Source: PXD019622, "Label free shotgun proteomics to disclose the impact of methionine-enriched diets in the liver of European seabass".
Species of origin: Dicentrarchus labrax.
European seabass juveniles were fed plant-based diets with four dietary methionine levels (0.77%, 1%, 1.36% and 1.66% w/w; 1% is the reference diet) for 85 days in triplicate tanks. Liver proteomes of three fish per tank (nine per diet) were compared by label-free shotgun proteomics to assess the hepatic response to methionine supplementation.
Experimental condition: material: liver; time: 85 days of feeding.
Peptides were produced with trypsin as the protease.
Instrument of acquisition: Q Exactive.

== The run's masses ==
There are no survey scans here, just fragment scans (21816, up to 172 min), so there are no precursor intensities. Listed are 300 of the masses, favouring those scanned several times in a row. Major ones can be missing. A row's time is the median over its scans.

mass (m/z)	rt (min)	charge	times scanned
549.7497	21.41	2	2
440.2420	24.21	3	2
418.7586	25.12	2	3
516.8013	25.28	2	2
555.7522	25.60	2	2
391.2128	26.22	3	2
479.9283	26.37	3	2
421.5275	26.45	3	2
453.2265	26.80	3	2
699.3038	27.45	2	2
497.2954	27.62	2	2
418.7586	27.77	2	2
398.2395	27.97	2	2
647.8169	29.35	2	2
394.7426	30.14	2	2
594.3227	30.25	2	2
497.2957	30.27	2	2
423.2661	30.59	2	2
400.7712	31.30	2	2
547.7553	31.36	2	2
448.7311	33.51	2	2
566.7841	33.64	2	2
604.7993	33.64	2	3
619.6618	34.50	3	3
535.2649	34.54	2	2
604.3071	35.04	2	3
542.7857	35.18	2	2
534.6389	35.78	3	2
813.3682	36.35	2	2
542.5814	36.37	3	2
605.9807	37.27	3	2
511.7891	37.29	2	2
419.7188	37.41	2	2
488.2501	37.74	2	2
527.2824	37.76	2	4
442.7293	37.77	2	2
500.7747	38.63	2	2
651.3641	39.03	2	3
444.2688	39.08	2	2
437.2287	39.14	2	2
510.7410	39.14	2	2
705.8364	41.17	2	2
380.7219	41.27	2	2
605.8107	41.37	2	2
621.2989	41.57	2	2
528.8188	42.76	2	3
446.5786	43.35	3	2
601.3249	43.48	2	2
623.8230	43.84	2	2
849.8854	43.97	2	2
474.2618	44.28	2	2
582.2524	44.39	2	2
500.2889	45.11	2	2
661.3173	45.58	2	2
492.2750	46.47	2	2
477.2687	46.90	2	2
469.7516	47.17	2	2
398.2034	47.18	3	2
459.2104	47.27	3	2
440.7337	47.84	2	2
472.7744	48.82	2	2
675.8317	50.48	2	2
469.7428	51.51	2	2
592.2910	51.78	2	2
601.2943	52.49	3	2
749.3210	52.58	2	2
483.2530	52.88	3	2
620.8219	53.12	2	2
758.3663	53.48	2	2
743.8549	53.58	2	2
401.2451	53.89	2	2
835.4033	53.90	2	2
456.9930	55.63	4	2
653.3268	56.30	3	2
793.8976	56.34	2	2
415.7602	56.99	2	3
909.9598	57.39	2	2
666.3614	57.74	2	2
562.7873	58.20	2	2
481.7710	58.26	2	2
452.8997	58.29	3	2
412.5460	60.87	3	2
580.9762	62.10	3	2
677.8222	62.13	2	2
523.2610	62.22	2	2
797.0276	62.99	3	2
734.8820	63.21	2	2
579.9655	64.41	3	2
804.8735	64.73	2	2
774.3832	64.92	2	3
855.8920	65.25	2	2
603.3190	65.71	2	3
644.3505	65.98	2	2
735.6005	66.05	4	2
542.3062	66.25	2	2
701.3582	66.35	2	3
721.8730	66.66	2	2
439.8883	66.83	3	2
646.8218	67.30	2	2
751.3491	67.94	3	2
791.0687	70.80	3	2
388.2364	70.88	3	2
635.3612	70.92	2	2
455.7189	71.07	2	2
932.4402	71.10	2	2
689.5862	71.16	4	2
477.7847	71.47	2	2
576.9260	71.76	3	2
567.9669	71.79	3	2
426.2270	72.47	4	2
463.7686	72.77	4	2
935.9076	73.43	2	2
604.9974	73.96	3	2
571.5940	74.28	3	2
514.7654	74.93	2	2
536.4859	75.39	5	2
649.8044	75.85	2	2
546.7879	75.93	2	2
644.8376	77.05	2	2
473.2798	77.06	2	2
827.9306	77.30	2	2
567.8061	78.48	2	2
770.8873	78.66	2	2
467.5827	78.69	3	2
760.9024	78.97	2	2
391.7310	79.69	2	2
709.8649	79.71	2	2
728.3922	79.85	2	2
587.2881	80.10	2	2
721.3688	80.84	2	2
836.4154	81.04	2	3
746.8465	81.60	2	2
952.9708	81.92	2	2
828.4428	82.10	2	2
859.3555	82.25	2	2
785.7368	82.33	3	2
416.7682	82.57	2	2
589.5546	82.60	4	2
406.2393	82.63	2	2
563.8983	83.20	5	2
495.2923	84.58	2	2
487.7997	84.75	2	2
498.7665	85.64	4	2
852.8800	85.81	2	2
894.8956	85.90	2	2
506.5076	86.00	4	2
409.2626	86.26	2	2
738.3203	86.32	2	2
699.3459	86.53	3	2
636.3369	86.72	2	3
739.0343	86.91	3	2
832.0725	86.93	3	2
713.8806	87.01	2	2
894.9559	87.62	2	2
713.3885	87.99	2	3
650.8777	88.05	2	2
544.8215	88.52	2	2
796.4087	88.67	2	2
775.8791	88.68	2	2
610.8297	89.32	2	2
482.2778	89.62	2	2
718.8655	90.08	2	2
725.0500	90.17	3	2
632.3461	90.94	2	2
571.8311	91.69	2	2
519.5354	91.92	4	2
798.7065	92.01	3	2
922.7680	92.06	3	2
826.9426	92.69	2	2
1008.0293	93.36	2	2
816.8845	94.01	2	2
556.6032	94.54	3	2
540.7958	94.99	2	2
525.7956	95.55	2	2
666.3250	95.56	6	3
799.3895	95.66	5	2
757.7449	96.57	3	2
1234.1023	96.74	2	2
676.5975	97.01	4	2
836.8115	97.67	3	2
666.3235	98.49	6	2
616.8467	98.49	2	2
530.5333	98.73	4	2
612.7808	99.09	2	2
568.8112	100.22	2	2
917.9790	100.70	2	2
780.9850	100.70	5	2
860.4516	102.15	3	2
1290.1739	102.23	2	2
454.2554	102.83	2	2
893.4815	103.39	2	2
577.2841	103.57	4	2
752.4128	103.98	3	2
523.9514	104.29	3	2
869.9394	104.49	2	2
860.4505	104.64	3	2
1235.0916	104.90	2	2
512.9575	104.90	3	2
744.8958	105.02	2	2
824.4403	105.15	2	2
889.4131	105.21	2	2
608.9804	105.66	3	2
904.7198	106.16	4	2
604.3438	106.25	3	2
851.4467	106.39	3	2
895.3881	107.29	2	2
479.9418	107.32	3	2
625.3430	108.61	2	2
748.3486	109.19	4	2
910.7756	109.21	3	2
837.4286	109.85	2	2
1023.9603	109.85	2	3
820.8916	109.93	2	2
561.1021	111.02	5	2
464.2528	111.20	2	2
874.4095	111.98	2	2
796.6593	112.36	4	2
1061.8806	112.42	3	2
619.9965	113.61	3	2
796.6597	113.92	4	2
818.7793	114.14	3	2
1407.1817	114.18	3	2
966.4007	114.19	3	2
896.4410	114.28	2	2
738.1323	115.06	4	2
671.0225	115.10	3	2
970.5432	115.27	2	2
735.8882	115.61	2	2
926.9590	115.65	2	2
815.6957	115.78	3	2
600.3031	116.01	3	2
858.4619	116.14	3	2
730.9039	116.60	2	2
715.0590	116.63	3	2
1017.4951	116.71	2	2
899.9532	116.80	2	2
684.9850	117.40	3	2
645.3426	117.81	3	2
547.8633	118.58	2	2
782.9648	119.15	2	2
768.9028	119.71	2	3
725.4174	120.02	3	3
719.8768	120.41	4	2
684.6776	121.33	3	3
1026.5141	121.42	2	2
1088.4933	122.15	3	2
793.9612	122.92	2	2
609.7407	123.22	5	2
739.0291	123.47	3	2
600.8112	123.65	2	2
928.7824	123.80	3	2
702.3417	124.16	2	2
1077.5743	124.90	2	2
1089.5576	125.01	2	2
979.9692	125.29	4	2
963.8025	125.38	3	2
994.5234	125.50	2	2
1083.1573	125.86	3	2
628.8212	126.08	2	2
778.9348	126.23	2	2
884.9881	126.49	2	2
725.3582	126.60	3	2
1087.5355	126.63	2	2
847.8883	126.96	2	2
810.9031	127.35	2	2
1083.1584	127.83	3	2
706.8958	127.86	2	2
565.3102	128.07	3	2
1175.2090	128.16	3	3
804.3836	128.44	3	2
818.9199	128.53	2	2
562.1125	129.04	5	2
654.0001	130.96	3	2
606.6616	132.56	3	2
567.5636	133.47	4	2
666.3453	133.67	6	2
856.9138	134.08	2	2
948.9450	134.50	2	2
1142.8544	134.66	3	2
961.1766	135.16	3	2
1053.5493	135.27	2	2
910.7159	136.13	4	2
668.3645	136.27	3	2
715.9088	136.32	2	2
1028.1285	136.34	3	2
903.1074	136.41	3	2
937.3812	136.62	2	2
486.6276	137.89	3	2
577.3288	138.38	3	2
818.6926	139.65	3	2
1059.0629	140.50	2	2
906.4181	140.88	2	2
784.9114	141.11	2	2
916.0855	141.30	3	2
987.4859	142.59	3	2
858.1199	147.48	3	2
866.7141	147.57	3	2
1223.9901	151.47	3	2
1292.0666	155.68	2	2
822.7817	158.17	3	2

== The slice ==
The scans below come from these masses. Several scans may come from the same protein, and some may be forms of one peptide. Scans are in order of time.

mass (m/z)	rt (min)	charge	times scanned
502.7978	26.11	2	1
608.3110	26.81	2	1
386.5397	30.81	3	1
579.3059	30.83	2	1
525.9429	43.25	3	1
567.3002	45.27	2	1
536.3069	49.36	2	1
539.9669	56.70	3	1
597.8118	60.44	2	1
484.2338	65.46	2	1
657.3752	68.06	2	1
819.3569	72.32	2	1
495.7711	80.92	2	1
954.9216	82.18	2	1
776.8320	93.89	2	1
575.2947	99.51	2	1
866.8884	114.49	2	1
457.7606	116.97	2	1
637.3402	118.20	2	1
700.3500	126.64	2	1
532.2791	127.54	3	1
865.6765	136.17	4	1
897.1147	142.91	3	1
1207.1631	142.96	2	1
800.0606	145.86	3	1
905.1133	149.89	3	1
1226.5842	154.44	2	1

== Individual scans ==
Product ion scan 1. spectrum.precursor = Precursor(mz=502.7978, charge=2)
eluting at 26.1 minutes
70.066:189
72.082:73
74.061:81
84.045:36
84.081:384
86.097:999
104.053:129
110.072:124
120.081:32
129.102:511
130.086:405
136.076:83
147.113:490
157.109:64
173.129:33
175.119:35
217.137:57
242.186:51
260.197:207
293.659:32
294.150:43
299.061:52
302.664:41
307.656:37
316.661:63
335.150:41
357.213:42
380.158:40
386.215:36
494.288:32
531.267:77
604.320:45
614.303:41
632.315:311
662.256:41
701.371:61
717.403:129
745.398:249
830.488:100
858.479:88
Annotation:
147.11 → y_1
260.20 → y_2
531.27 → b_4
632.32 → b_5
316.66 → b_5(2+)
745.40 → b_6
858.48 → b_7
129.10 → y_1-H2O
130.09 → y_1-NH3
242.19 → y_2-H2O
614.30 → b_5-H2O
307.66 → b_5-H2O(2+)
604.32 → a_5
717.40 → a_6
830.49 → a_7
494.29 → prec-NH3(2+)
70.07 → imm(P)
74.06 → imm(T)
84.08 → imm(K-NH3)
86.10 → imm(L/I)
136.08 → imm(Y)
Candidate sequences: {"RPYNTLLK": 0.99}
Source protein: Cytochrome P450 2K1 (A0A8P4KGN5)

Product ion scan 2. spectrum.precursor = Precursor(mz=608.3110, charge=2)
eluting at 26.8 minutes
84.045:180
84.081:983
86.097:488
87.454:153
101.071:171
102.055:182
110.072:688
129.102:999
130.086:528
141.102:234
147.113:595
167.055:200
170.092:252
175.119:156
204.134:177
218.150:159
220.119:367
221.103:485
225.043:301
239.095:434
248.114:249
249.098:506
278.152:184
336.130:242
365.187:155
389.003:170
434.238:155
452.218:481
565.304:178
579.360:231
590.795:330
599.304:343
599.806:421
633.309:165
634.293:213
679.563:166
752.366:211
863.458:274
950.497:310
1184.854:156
Annotation:
147.11 → y_1
278.15 → y_2
365.19 → y_3
452.22 → y_4
565.30 → y_5
863.46 → y_8
950.50 → y_9
129.10 → y_1-H2O
130.09 → y_1-NH3
248.11 → b_2-H2O
249.10 → b_2-NH3
336.13 → b_3-NH3
633.31 → b_6-H2O
634.29 → b_6-NH3
101.07 → a_1
599.30 → prec-H2O(2+)
599.81 → prec-NH3(2+)
84.05 → imm(Q-NH3)
84.08 → imm(K-NH3)
86.10 → imm(L/I)
110.07 → imm(H)
Candidate sequences: {"QHSANLISSMK": 0.99}
Source protein: Cytochrome P450 3A (A0EPJ8)

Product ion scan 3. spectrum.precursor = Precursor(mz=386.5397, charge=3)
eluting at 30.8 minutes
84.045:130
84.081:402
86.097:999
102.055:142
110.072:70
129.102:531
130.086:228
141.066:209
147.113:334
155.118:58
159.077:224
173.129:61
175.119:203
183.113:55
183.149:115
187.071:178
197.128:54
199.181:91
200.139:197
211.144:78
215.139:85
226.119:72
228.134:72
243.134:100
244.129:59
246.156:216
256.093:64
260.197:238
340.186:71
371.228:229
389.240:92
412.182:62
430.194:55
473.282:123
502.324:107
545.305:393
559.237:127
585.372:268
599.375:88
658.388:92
Annotation:
147.11 → y_1
260.20 → y_2
389.24 → y_3
502.32 → y_4
599.38 → y_5
187.07 → b_2
430.19 → b_4
559.24 → b_5
129.10 → y_1-H2O
130.09 → y_1-NH3
371.23 → y_3-H2O
412.18 → b_4-H2O
159.08 → a_2
183.15 → int. PL-CO
211.14 → int. PL
215.14 → int. LE-CO
243.13 → int. LE
244.13 → int. DK
340.19 → int. EPL
84.05 → imm(E-H2O)
84.08 → imm(K-NH3)
86.10 → imm(L/I)
102.06 → imm(E)
Candidate sequences: {"ADKDEPLELK": 0.99}
Source protein: Cytochrome P450 3A (A0EPJ8)

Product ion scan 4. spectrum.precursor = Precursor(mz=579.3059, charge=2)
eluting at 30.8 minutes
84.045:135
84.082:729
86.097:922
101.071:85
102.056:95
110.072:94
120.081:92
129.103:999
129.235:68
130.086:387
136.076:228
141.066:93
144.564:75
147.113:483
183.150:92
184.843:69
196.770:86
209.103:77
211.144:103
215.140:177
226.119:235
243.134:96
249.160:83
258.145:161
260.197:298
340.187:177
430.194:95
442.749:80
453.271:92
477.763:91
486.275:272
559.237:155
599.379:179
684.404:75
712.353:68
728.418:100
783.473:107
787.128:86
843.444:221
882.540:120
Same neutral mass as scan 3, in a different charge state and at about the same time. The peaks in common include that scan's b_4, b_5, y_1, y_2 and y_5.
Annotation:
147.11 → y_1
260.20 → y_2
599.38 → y_5
728.42 → y_6
843.44 → y_7
486.28 → y_8(2+)
430.19 → b_4
559.24 → b_5
129.10 → y_1-H2O
130.09 → y_1-NH3
477.76 → y_8-NH3(2+)
183.15 → int. PL-CO
211.14 → int. PL
215.14 → int. LE-CO
243.13 → int. LE
340.19 → int. EPL
453.27 → int. PLEL
84.05 → imm(E-H2O)
84.08 → imm(K-NH3)
86.10 → imm(L/I)
102.06 → imm(E)
Candidate sequences: {"ADKDEPLELK": 0.99}
Source protein: Cytochrome P450 3A (A0EPJ8)

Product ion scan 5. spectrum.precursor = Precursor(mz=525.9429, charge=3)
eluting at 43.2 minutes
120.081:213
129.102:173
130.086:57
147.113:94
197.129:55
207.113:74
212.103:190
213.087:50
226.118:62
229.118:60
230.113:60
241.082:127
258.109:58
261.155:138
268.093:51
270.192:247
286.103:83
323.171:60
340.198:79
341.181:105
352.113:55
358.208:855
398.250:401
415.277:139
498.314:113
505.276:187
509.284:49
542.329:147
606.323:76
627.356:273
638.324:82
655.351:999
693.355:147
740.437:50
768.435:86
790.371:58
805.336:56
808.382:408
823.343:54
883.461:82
Annotation:
147.11 → y_1
261.16 → y_2
358.21 → y_3
505.28 → y_4
606.32 → y_5
693.36 → y_6
808.38 → y_7
270.19 → b_2
398.25 → b_3
655.35 → b_5
768.44 → b_6
883.46 → b_7
129.10 → y_1-H2O
130.09 → y_1-NH3
340.20 → y_3-H2O
341.18 → y_3-NH3
790.37 → y_7-H2O
509.28 → b_4-NH3
638.32 → b_5-NH3
627.36 → a_5
740.44 → a_6
212.10 → int. PN
229.12 → int. ID
230.11 → int. QE-CO
258.11 → int. QE
120.08 → imm(F)
Candidate sequences: {"RLQQEIDSTFPNK": 0.99}
Source protein: Cytochrome P450 3A (A0EPJ8)

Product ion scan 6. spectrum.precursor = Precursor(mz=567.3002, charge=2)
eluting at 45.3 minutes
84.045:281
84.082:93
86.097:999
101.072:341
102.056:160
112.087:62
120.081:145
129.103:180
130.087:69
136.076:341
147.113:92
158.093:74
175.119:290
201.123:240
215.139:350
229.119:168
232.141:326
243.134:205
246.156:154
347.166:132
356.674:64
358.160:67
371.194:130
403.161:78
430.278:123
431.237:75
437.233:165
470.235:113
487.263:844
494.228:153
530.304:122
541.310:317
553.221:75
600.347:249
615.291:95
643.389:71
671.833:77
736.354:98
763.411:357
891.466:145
Annotation:
175.12 → y_1
487.26 → y_4
600.35 → y_5
763.41 → y_6
891.47 → y_7
243.13 → b_2
371.19 → b_3
158.09 → y_1-NH3
470.24 → y_4-NH3
437.23 → y_7-H2O(2+)
215.14 → a_2
84.05 → imm(E-H2O)
86.10 → imm(L/I)
101.07 → imm(Q)
102.06 → imm(E)
112.09 → imm(R-NH3)
136.08 → imm(Y)
Candidate sequences: {"LEQYLPNTR": 0.99}
Source protein: Ethanolamine kinase (A0A8P4K323)

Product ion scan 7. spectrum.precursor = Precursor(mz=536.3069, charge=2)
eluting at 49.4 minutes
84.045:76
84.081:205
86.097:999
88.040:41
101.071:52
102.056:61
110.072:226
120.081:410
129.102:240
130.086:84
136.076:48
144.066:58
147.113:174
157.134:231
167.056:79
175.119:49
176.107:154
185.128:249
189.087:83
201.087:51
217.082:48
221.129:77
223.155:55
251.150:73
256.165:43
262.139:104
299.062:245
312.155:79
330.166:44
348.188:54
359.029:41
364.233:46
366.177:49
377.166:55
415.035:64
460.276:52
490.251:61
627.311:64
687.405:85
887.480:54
Annotation:
147.11 → y_1
460.28 → y_4
687.41 → y_6
887.48 → y_8
185.13 → b_2
256.17 → b_3
129.10 → y_1-H2O
130.09 → y_1-NH3
157.13 → a_2
84.05 → imm(E-H2O)
84.08 → imm(K-NH3)
86.10 → imm(L/I)
101.07 → imm(Q)
102.06 → imm(E)
Candidate sequences: {"LAAEVQALEK": 0.99}
Source protein: KN motif and ankyrin repeat domains 1a (kank1a, A0A8C4NVT8)
Probably mixed in: DTILHIDDK (2+), giving b_2 217.08, y_2 262.14, b_3 330.17, y_3 377.17, y_4 490.25, y_5 627.31

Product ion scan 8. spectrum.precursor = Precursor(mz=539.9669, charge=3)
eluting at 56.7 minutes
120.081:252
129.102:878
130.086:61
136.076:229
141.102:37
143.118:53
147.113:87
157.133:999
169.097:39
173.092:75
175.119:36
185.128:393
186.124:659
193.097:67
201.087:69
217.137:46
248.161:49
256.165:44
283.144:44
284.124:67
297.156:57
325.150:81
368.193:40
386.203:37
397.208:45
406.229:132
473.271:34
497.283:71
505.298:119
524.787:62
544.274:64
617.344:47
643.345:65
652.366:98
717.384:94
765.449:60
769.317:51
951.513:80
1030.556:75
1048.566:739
Annotation:
147.11 → y_1
248.16 → y_2
406.23 → y_4
505.30 → y_5
652.37 → y_6
765.45 → y_7
951.51 → y_9
1048.57 → y_10
524.79 → y_10(2+)
617.34 → y_12(2+)
717.38 → y_14(2+)
185.13 → b_2
256.17 → b_3
129.10 → y_1-H2O
130.09 → y_1-NH3
1030.56 → y_10-H2O
157.13 → a_2
173.09 → int. AE-CO
186.12 → int. GK
201.09 → int. AE
284.12 → int. PGE
386.20 → int. AEGK
397.21 → int. PGEL
544.27 → int. PGELF
643.35 → int. PGELFV
120.08 → imm(F)
Candidate sequences: {"ALAEGKPGELFVGTTK": 0.99}
Source protein: Echinoderm microtubule-associated protein-like 2 (eml2, A0A8C4F4L2)

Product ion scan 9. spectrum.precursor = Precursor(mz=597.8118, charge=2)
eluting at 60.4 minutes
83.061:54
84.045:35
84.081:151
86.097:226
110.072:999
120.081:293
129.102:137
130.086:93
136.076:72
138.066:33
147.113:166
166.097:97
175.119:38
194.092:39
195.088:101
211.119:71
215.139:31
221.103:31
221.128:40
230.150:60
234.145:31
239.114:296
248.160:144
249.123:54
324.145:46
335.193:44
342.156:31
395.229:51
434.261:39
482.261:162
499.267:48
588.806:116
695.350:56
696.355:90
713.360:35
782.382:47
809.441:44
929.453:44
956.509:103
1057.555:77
Annotation:
147.11 → y_1
248.16 → y_2
395.23 → y_3
482.26 → y_4
696.36 → y_6
809.44 → y_7
956.51 → y_8
1057.56 → y_9
239.11 → b_2
499.27 → b_4
713.36 → b_6
129.10 → y_1-H2O
130.09 → y_1-NH3
230.15 → y_2-H2O
221.10 → b_2-H2O
695.35 → b_6-H2O
782.38 → b_7-H2O
929.45 → b_8-H2O
211.12 → a_2
588.81 → prec-H2O(2+)
221.13 → int. TF-CO
249.12 → int. TF
84.08 → imm(K-NH3)
86.10 → imm(L/I)
110.07 → imm(H)
120.08 → imm(F)
Candidate sequences: {"HTFIVDSFTK": 0.99}
Source protein: Collagen type VI alpha 6 chain (LOC127362922, A0A8P4GET1)

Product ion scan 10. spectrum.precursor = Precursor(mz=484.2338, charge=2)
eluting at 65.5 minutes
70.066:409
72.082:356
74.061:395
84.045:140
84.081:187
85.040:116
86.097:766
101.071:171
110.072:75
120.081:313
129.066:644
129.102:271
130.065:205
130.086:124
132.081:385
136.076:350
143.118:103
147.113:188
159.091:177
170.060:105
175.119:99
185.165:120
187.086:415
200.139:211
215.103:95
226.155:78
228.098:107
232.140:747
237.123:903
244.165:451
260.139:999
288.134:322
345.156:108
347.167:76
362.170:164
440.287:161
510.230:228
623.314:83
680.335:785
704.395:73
Annotation:
175.12 → y_1
232.14 → y_2
347.17 → y_3
510.23 → y_4
623.31 → y_5
680.34 → y_6
288.13 → b_2
345.16 → b_3
74.06 → a_1
260.14 → a_2
86.10 → imm(L/I)
136.08 → imm(Y)
159.09 → imm(W)
Candidate sequences: {"TWGIYDGR": 0.99}
Source protein: Cytochrome P450 3A (A0EPJ8)

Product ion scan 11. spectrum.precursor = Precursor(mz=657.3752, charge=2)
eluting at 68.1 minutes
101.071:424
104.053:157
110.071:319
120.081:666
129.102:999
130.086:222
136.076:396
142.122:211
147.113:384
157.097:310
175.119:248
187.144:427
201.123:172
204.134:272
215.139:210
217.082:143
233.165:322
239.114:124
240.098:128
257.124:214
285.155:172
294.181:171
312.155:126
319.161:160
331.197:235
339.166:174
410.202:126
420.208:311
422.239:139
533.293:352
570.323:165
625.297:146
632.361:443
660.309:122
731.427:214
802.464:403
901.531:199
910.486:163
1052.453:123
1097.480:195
Annotation:
147.11 → y_1
204.13 → y_2
319.16 → y_3
420.21 → y_4
533.29 → y_5
632.36 → y_6
731.43 → y_7
802.46 → y_8
901.53 → y_9
157.10 → b_2
285.16 → b_3
130.09 → y_1-NH3
570.32 → y_11-H2O(2+)
129.10 → a_2
187.14 → int. IT-CO
215.14 → int. IT
217.08 → int. TD
257.12 → int. QQ
101.07 → imm(Q)
Candidate sequences: {"GVQQVAVVITDGK": 0.99}
Source protein: Collagen type VI alpha 6 chain (LOC127362922, A0A8P4GET1)

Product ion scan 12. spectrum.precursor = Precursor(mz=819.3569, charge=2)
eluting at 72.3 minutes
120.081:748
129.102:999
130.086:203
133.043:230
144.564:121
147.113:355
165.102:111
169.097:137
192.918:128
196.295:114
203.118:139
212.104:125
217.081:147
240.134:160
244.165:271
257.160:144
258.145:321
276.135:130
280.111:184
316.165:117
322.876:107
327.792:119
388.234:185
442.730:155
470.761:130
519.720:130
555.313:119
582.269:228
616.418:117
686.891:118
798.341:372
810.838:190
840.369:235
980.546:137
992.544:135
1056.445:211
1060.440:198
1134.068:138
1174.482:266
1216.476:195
Annotation:
147.11 → y_1
582.27 → y_4
798.34 → y_6
1060.44 → y_8
1174.48 → y_9
840.37 → b_7
1056.45 → b_9
1216.48 → b_10
129.10 → y_1-H2O
130.09 → y_1-NH3
257.16 → y_2-H2O
258.15 → y_2-NH3
169.10 → b_2-NH3
316.17 → b_3-NH3
519.72 → b_9-H2O(2+)
810.84 → prec-NH3(2+)
217.08 → int. SE
276.14 → int. FQ
120.08 → imm(F)
133.04 → imm(C(cam))
Candidate sequences: {"KGFMNFDSEC[Carbamidomethyl]FQK": 0.99}
Source protein: Cytochrome P450 3A (A0EPJ8)

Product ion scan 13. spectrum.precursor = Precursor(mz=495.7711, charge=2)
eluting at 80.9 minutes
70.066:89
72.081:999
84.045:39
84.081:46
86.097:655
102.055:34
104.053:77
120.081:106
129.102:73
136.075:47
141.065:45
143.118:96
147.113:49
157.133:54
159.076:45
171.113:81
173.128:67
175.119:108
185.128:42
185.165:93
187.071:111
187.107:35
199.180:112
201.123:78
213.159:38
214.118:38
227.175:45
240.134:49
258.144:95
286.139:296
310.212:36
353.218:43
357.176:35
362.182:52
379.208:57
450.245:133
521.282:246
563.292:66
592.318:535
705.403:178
Annotation:
175.12 → y_1
379.21 → y_3
450.25 → y_4
521.28 → y_5
592.32 → y_6
705.40 → y_7
187.07 → b_2
286.14 → b_3
362.18 → y_3-NH3
159.08 → a_2
258.14 → a_3
157.13 → int. IA-CO
185.13 → int. IA
185.17 → int. VI-CO
213.16 → int. VI
214.12 → int. AAA
72.08 → imm(V)
86.10 → imm(L/I)
120.08 → imm(F)
Candidate sequences: {"ADVIAAAFGR": 0.99}
Source protein: UDP-glucuronosyltransferase (A0A8C4IFW2)

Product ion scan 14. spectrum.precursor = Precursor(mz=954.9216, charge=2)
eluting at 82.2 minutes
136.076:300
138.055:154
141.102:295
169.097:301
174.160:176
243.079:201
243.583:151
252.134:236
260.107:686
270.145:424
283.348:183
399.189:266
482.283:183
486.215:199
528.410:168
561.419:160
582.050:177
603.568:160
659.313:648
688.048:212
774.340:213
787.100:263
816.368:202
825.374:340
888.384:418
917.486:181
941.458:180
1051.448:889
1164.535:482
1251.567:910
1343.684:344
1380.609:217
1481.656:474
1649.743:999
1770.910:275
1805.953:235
Annotation:
659.31 → y_5
774.34 → y_6
888.38 → y_7
1051.45 → y_8
1164.54 → y_9
1251.57 → y_10
1380.61 → y_11
1481.66 → y_12
1649.74 → y_14
825.37 → y_14(2+)
260.11 → b_2
816.37 → y_14-H2O(2+)
141.10 → int. PA-CO
169.10 → int. PA
252.13 → int. PAT-H2O
270.15 → int. PAT
399.19 → int. PATE
136.08 → imm(Y)
Candidate sequences: {"VC[Carbamidomethyl]PATESIYNDSFYSR": 0.99}
Source protein: Ubiquitin-like modifier-activating enzyme 6 (uba6, A0A8P4KQN2)

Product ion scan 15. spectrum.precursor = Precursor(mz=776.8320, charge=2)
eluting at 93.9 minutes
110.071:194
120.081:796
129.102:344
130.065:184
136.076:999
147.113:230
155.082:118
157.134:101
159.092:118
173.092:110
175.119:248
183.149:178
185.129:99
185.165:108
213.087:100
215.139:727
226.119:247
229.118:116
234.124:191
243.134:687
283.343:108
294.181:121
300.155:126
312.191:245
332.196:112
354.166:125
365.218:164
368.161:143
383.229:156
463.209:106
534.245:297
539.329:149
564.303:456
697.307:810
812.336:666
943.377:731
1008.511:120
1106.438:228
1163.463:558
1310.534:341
Annotation:
175.12 → y_1
463.21 → y_3
534.25 → y_4
697.31 → y_5
812.34 → y_6
943.38 → y_7
1106.44 → y_8
1163.46 → y_9
1310.53 → y_10
243.13 → b_2
215.14 → a_2
368.16 → int. FGY
120.08 → imm(F)
136.08 → imm(Y)
Candidate sequences: {"IEFGYMDYAQC[Carbamidomethyl]R": 0.99}
Source protein: Ethanolamine kinase (A0A8P4K323)

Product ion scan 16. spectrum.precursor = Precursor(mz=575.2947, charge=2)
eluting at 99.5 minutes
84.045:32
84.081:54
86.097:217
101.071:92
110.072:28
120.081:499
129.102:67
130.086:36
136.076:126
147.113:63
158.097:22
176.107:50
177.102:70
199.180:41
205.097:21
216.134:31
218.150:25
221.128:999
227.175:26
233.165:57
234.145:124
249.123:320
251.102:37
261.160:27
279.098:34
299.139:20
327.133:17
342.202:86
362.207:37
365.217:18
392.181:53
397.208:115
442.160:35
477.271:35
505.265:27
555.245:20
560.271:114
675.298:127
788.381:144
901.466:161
Annotation:
147.11 → y_1
234.15 → y_2
397.21 → y_3
560.27 → y_4
675.30 → y_5
788.38 → y_6
901.47 → y_7
249.12 → b_2
362.21 → b_3
129.10 → y_1-H2O
130.09 → y_1-NH3
216.13 → y_2-H2O
221.13 → a_2
199.18 → int. LL-CO
227.18 → int. LL
233.17 → int. FL-CO
251.10 → int. YS
261.16 → int. FL
279.10 → int. DY
299.14 → int. YY-CO
327.13 → int. YY
342.20 → int. LLD
392.18 → int. LDY
442.16 → int. DYY
505.27 → int. LLDY
555.25 → int. LDYY
84.08 → imm(K-NH3)
86.10 → imm(L/I)
120.08 → imm(F)
136.08 → imm(Y)
Candidate sequences: {"TFLLDYYSK": 0.99}
Source protein: Sorting nexin 5 (A0A8C4DFI5)

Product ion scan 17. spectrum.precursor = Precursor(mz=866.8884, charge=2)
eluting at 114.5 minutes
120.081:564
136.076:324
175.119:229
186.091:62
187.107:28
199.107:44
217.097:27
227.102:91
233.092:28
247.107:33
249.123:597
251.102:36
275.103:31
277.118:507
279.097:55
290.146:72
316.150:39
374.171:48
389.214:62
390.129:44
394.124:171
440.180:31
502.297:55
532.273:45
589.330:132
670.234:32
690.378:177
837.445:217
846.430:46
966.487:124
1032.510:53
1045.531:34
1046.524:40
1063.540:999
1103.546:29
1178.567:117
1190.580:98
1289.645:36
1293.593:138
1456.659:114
Annotation:
175.12 → y_1
290.15 → y_2
389.21 → y_3
502.30 → y_4
589.33 → y_5
690.38 → y_6
837.45 → y_7
966.49 → y_8
1063.54 → y_9
532.27 → y_9(2+)
1178.57 → y_10
1293.59 → y_11
1456.66 → y_12
277.12 → b_2
440.18 → b_3
670.23 → b_5
1045.53 → y_9-H2O
249.12 → a_2
199.11 → int. PE-CO
227.10 → int. PE
251.10 → int. YD-CO
279.10 → int. YD
374.17 → int. PEF
394.12 → int. YDD
120.08 → imm(F)
136.08 → imm(Y)
Candidate sequences: {"FEYDDPEFTSLVDR": 0.99}
Source protein: Cytochrome P450 2K1 (A0A8P4KGN5)

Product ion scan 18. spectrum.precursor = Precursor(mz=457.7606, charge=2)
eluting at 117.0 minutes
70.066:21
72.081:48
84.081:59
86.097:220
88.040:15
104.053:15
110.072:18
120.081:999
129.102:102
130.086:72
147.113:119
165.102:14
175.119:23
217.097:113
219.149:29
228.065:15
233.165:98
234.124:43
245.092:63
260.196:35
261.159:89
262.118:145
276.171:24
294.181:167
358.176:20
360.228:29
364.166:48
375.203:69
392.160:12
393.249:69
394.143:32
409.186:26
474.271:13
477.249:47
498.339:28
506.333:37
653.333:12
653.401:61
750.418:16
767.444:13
Annotation:
147.11 → y_1
294.18 → y_2
393.25 → y_3
506.33 → y_4
653.40 → y_5
767.44 → y_6
262.12 → b_2
409.19 → b_3
129.10 → y_1-H2O
130.09 → y_1-NH3
276.17 → y_2-H2O
750.42 → y_6-NH3
245.09 → b_2-NH3
392.16 → b_3-NH3
234.12 → a_2
233.17 → int. FL-CO
261.16 → int. FL
360.23 → int. FLV
375.20 → int. NFL
474.27 → int. NFLV
72.08 → imm(V)
84.08 → imm(K-NH3)
86.10 → imm(L/I)
120.08 → imm(F)
Candidate sequences: {"FNFLVFK": 0.99}
Source protein: UDP-glucuronosyltransferase (A0A8C4IFW2)

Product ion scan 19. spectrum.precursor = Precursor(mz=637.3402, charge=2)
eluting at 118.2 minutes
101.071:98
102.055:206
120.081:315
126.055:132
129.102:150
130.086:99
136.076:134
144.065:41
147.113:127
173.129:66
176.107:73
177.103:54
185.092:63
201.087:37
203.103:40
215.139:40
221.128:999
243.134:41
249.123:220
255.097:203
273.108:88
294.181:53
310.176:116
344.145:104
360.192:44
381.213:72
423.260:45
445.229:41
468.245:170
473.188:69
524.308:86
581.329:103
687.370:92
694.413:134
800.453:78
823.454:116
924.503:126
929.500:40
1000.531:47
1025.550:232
Annotation:
147.11 → y_1
294.18 → y_2
381.21 → y_3
468.25 → y_4
581.33 → y_5
694.41 → y_6
823.45 → y_7
924.50 → y_8
1025.55 → y_9
249.12 → b_2
129.10 → y_1-H2O
130.09 → y_1-NH3
221.13 → a_2
185.09 → int. TT-H2O
203.10 → int. TT
215.14 → int. EL-CO
243.13 → int. EL
445.23 → int. TTEL
102.06 → imm(E)
120.08 → imm(F)
Candidate sequences: {"TFTTELLSSFK": 0.99}
Source protein: Collagen type VI alpha 6 chain (LOC127362922, A0A8P4GET1)

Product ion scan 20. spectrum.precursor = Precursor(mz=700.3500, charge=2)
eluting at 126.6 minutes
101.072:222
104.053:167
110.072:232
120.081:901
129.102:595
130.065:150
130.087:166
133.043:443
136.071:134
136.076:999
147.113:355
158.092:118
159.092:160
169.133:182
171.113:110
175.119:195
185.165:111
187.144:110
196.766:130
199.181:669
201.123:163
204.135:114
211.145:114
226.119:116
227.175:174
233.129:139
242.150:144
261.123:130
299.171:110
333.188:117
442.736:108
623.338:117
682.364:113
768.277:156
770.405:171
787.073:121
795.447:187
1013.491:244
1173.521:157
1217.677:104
Annotation:
147.11 → y_1
623.34 → y_5
770.41 → y_6
1013.49 → y_9
1173.52 → y_10
227.18 → b_2
129.10 → y_1-H2O
130.09 → y_1-NH3
199.18 → a_2
120.08 → imm(F)
133.04 → imm(C(cam))
Candidate sequences: {"LLC[Carbamidomethyl]GADFLDTFK": 0.90}
Source protein: Nicotinamide-nucleotide adenylyltransferase (A0A8C4E8A3)

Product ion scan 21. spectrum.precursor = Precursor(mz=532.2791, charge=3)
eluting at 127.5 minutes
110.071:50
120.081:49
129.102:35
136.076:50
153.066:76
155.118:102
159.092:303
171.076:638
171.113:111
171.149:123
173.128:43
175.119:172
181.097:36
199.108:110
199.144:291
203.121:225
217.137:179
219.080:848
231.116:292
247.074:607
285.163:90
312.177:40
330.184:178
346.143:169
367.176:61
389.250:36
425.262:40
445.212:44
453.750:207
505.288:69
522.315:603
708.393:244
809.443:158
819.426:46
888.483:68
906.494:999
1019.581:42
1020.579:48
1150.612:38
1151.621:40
Annotation:
175.12 → y_1
312.18 → y_2
425.26 → y_3
522.32 → y_4
708.39 → y_5
809.44 → y_6
906.49 → y_7
453.75 → y_7(2+)
1019.58 → y_8
1150.61 → y_9
247.07 → b_2
346.14 → b_3
445.21 → b_4
505.29 → y_4-NH3
888.48 → y_7-H2O
219.08 → a_2
171.11 → int. PT-CO
171.15 → int. VV-CO
181.10 → int. PT-H2O
199.11 → int. PT
199.14 → int. VV
203.12 → int. MV-CO
231.12 → int. MV
330.18 → int. MVV
110.07 → imm(H)
159.09 → imm(W)
1020.58 → y_8 iso1
1151.62 → y_9 iso1
Candidate sequences: {"DMVVMIPTWPLHR": 0.99}
Source protein: Cytochrome P450 3A (A0EPJ8)

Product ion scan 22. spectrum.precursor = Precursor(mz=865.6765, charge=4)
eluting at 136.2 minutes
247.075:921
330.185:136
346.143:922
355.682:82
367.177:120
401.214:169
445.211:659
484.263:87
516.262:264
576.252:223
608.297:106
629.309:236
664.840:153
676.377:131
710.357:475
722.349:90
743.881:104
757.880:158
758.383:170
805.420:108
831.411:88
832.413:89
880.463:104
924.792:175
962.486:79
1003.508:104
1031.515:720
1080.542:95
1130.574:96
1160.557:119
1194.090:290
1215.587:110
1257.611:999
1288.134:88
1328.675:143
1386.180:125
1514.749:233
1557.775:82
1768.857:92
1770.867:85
Against scan 21, the neutral mass is about 1864.86 Da heavier. Shared peaks include scan 21's b_2, b_3 and b_4. Moved by the same mass, divided by the ion's charge: that scan's y_7(2+) to 1386.18 (y_22(2+) here).
Annotation:
401.21 → y_3
676.38 → y_5
805.42 → y_6
1031.52 → y_8
516.26 → y_8(2+)
1160.56 → y_9
1257.61 → y_10
629.31 → y_10(2+)
722.35 → y_11(2+)
1768.86 → y_14
1194.09 → y_19(2+)
1386.18 → y_22(2+)
1557.78 → y_25(2+)
247.08 → b_2
346.14 → b_3
445.21 → b_4
576.25 → b_5
1770.87 → b_15-H2O
330.19 → int. MVV
Candidate sequences: {"DMVVMIPTWPLHRDPDLWPEPEEFKPER": 0.99}
Source protein: Cytochrome P450 3A (A0EPJ8)

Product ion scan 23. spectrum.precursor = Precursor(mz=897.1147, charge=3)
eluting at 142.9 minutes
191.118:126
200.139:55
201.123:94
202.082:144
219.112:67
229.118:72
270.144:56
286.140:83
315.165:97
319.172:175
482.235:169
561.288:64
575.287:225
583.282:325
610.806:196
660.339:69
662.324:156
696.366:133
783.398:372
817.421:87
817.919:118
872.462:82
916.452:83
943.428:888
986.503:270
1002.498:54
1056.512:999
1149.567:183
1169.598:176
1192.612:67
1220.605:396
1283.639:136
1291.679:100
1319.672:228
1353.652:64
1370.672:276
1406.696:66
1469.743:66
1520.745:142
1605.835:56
Annotation:
319.17 → y_3
482.24 → y_4
583.28 → y_5
696.37 → y_6
783.40 → y_7
943.43 → y_8
1056.51 → y_9
1169.60 → y_10
1283.64 → y_11
1370.67 → y_12
1469.74 → y_13
219.11 → b_2
662.32 → b_6
872.46 → b_8
986.50 → b_9
1149.57 → b_10
575.29 → b_10(2+)
1220.61 → b_11
610.81 → b_11(2+)
1319.67 → b_12
660.34 → b_12(2+)
1406.70 → b_13
1520.75 → b_14
817.42 → b_15(2+)
1353.65 → y_12-NH3
191.12 → a_2
1192.61 → a_11
1291.68 → a_12
201.12 → int. SI
202.08 → int. SN
315.17 → int. SNI
817.92 → b_15(2+) iso1
Candidate sequences: {"AFDTARPINYAVSNIIC[Carbamidomethyl]SITYGSR": 0.99}
Source protein: Cytochrome P450 2K1 (A0A8P4KGN5)

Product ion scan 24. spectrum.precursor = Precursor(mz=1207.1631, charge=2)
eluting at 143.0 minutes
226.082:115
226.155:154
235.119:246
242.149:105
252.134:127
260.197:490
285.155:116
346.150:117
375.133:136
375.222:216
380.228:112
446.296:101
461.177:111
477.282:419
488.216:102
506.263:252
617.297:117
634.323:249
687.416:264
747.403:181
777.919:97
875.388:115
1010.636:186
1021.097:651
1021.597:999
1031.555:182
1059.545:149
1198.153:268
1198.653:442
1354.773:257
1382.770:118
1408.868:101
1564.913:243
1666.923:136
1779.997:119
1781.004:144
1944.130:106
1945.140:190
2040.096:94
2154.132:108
Annotation:
260.20 → y_2
375.22 → y_3
506.26 → y_4
634.32 → y_5
747.40 → y_6
1031.56 → y_9
1354.77 → y_12
1564.91 → y_14
1944.13 → y_18
1021.10 → y_19(2+)
1059.55 → b_10
1382.77 → b_13
1666.92 → b_16
1780.00 → b_17
2154.13 → b_20
617.30 → y_5-NH3
226.08 → b_2-H2O
1198.15 → prec-H2O(2+)
1198.65 → prec-NH3(2+)
226.16 → int. PK
242.15 → int. LQ
252.13 → int. PPG
285.16 → int. LGN
375.13 → int. QMD
380.23 → int. PGPK
477.28 → int. PPGPK
488.22 → int. LQMD
1021.60 → y_19(2+) iso1
1781.00 → b_17 iso1
1945.14 → y_18 iso1
Candidate sequences: {"ENEPPGPKPLPLLGNLLQMDLK": 0.90}
Source protein: Cytochrome P450 2K1 (A0A8P4KGN5)

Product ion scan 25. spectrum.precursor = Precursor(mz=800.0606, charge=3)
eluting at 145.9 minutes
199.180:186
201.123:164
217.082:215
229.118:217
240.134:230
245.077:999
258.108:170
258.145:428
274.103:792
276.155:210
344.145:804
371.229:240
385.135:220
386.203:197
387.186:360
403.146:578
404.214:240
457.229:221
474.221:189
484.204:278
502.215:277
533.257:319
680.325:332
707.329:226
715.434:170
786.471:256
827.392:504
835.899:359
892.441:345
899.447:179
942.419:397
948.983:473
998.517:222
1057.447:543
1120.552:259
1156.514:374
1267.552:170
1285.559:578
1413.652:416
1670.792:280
Annotation:
276.16 → y_2
404.21 → y_3
533.26 → y_4
680.33 → y_5
827.39 → y_6
942.42 → y_7
1057.45 → y_8
1156.51 → y_9
1285.56 → y_10
1413.65 → y_11
707.33 → y_11(2+)
1670.79 → y_14
835.90 → y_14(2+)
892.44 → y_15(2+)
948.98 → y_16(2+)
998.52 → y_17(2+)
1120.55 → y_19(2+)
274.10 → b_3
403.15 → b_4
502.22 → b_5
258.15 → y_2-H2O
386.20 → y_3-H2O
387.19 → y_3-NH3
1267.55 → y_10-H2O
385.14 → b_4-H2O
484.20 → b_5-H2O
474.22 → a_5
201.12 → int. IS
217.08 → int. DE-CO
229.12 → int. EV
245.08 → int. DE
258.11 → int. EQ
344.15 → int. DEV
371.23 → int. IKE
457.23 → int. DEVL
Candidate sequences: {"SADEVLISGIKEVDDFFEQEK": 0.99}
Source protein: Sorting nexin 5 (A0A8C4DFI5)

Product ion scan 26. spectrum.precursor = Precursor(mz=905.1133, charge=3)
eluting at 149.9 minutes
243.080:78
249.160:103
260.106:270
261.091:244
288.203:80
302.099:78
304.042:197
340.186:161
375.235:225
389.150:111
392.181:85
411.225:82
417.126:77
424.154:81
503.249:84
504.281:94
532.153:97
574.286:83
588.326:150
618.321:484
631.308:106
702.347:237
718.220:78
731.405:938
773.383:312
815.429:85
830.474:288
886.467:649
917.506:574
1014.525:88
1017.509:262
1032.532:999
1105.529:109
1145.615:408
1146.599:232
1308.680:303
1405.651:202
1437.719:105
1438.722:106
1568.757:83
Annotation:
288.20 → y_2
375.24 → y_3
504.28 → y_4
618.32 → y_5
731.41 → y_6
830.47 → y_7
917.51 → y_8
1032.53 → y_9
1145.62 → y_10
1308.68 → y_11
1437.72 → y_12
1568.76 → y_13
411.23 → b_4
574.29 → b_5
702.35 → b_6
773.38 → b_7
886.47 → b_8
1017.51 → b_9
1405.65 → b_12
1014.53 → y_9-H2O
243.08 → int. ME-H2O
260.11 → int. MQ
261.09 → int. ME
340.19 → int. PIE
389.15 → int. QME
392.18 → int. YLD
424.15 → int. MEY
503.25 → int. PIEY
631.31 → int. PIEYQ
1438.72 → y_12 iso1
Candidate sequences: {"APIEYQALMQMEYLDSVINESLR": 0.99}
Source protein: Cytochrome P450 3A (A0EPJ8)

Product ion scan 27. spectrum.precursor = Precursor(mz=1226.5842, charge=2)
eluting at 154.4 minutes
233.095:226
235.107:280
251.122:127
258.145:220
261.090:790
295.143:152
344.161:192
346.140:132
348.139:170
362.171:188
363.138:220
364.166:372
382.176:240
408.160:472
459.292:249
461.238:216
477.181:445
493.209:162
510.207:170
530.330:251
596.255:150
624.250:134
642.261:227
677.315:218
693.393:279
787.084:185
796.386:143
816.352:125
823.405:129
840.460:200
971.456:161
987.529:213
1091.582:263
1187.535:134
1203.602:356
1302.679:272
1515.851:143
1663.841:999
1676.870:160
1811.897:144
Annotation:
459.29 → y_4
530.33 → y_5
693.39 → y_6
840.46 → y_7
987.53 → y_8
1203.60 → y_10
1302.68 → y_11
1663.84 → y_14
261.09 → b_2
408.16 → b_3
642.26 → b_5
258.15 → y_2-NH3
477.18 → b_4-H2O
624.25 → b_5-H2O
233.10 → a_2
235.11 → int. FS
295.14 → int. FF
344.16 → int. PTY-H2O
362.17 → int. PTY
364.17 → int. FSF-H2O
382.18 → int. FSF
461.24 → int. PTYV
677.32 → int. PTYVTD
Candidate sequences: {"MEFSFFPTYVTDFFYAALQK": 0.99}
Source protein: Cytochrome P450 3A (A0EPJ8)

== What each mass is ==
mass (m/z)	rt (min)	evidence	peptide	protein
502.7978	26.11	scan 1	RPYNTLLK	Cytochrome P450 2K1 (A0A8P4KGN5)
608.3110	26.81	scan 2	QHSANLISSMK	Cytochrome P450 3A (A0EPJ8)
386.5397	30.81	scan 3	ADKDEPLELK	Cytochrome P450 3A (A0EPJ8)
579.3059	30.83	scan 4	ADKDEPLELK	Cytochrome P450 3A (A0EPJ8)
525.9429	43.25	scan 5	RLQQEIDSTFPNK	Cytochrome P450 3A (A0EPJ8)
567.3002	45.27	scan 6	LEQYLPNTR	Ethanolamine kinase (A0A8P4K323)
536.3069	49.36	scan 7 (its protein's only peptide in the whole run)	LAAEVQALEK	kank1a (rests on one peptide)
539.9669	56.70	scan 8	ALAEGKPGELFVGTTK	eml2
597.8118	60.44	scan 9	HTFIVDSFTK	Collagen type VI alpha 6 chain (A0A8P4GET1)
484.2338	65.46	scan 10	TWGIYDGR	Cytochrome P450 3A (A0EPJ8)
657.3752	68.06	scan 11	GVQQVAVVITDGK	Collagen type VI alpha 6 chain (A0A8P4GET1)
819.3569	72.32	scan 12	KGFMNFDSEC[Carbamidomethyl]FQK	Cytochrome P450 3A (A0EPJ8)
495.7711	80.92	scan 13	ADVIAAAFGR	UDP-glucuronosyltransferase (A0A8C4IFW2)
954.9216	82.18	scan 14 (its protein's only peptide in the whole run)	VC[Carbamidomethyl]PATESIYNDSFYSR	uba6 (rests on one peptide)
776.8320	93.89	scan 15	IEFGYMDYAQC[Carbamidomethyl]R	Ethanolamine kinase (A0A8P4K323)
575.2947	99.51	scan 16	TFLLDYYSK	Sorting nexin 5 (A0A8C4DFI5)
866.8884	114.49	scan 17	FEYDDPEFTSLVDR	Cytochrome P450 2K1 (A0A8P4KGN5)
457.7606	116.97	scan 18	FNFLVFK	UDP-glucuronosyltransferase (A0A8C4IFW2)
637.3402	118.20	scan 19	TFTTELLSSFK	Collagen type VI alpha 6 chain (A0A8P4GET1)
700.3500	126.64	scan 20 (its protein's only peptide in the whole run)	LLC[Carbamidomethyl]GADFLDTFK	Nicotinamide-nucleotide adenylyltransferase (A0A8C4E8A3) (rests on one peptide)
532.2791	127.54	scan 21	DMVVMIPTWPLHR	Cytochrome P450 3A (A0EPJ8)
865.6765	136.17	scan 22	DMVVMIPTWPLHRDPDLWPEPEEFKPER	Cytochrome P450 3A (A0EPJ8)
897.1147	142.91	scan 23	AFDTARPINYAVSNIIC[Carbamidomethyl]SITYGSR	Cytochrome P450 2K1 (A0A8P4KGN5)
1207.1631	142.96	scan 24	ENEPPGPKPLPLLGNLLQMDLK	Cytochrome P450 2K1 (A0A8P4KGN5)
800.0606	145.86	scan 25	SADEVLISGIKEVDDFFEQEK	Sorting nexin 5 (A0A8C4DFI5)
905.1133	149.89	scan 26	APIEYQALMQMEYLDSVINESLR	Cytochrome P450 3A (A0EPJ8)
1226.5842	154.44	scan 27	MEFSFFPTYVTDFFYAALQK	Cytochrome P450 3A (A0EPJ8)

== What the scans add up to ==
- Scans 1, 17, 23 and 24: 4 peptides of Cytochrome P450 2K1 (A0A8P4KGN5). These scans cover residues 40-69 and 176-213 of its 317 residues.
- Scans 2, 3, 4, 5, 10, 12, 21, 22, 26 and 27: 9 peptides of Cytochrome P450 3A (A0EPJ8). These scans cover residues 55-67, 71-78, 151-161, 164-173, 236-255, 333-368 and 394-421 of its 504 residues.
- Scans 6 and 15: 2 peptides of Ethanolamine kinase (A0A8P4K323). These scans cover residues 204-212 and 430-441 of its 453 residues.
- Scans 9, 11 and 19: 3 peptides of Collagen type VI alpha 6 chain (LOC127362922, A0A8P4GET1). These scans cover residues 726-738, 781-790 and 1417-1427 of its 2779 residues.
- Scans 13 and 18: 2 peptides of UDP-glucuronosyltransferase (A0A8C4IFW2). These scans cover residues 71-77 and 321-330 of its 529 residues.
- Scans 16 and 25: 2 peptides of Sorting nexin 5 (A0A8C4DFI5). These scans cover residues 246-275 of its 457 residues.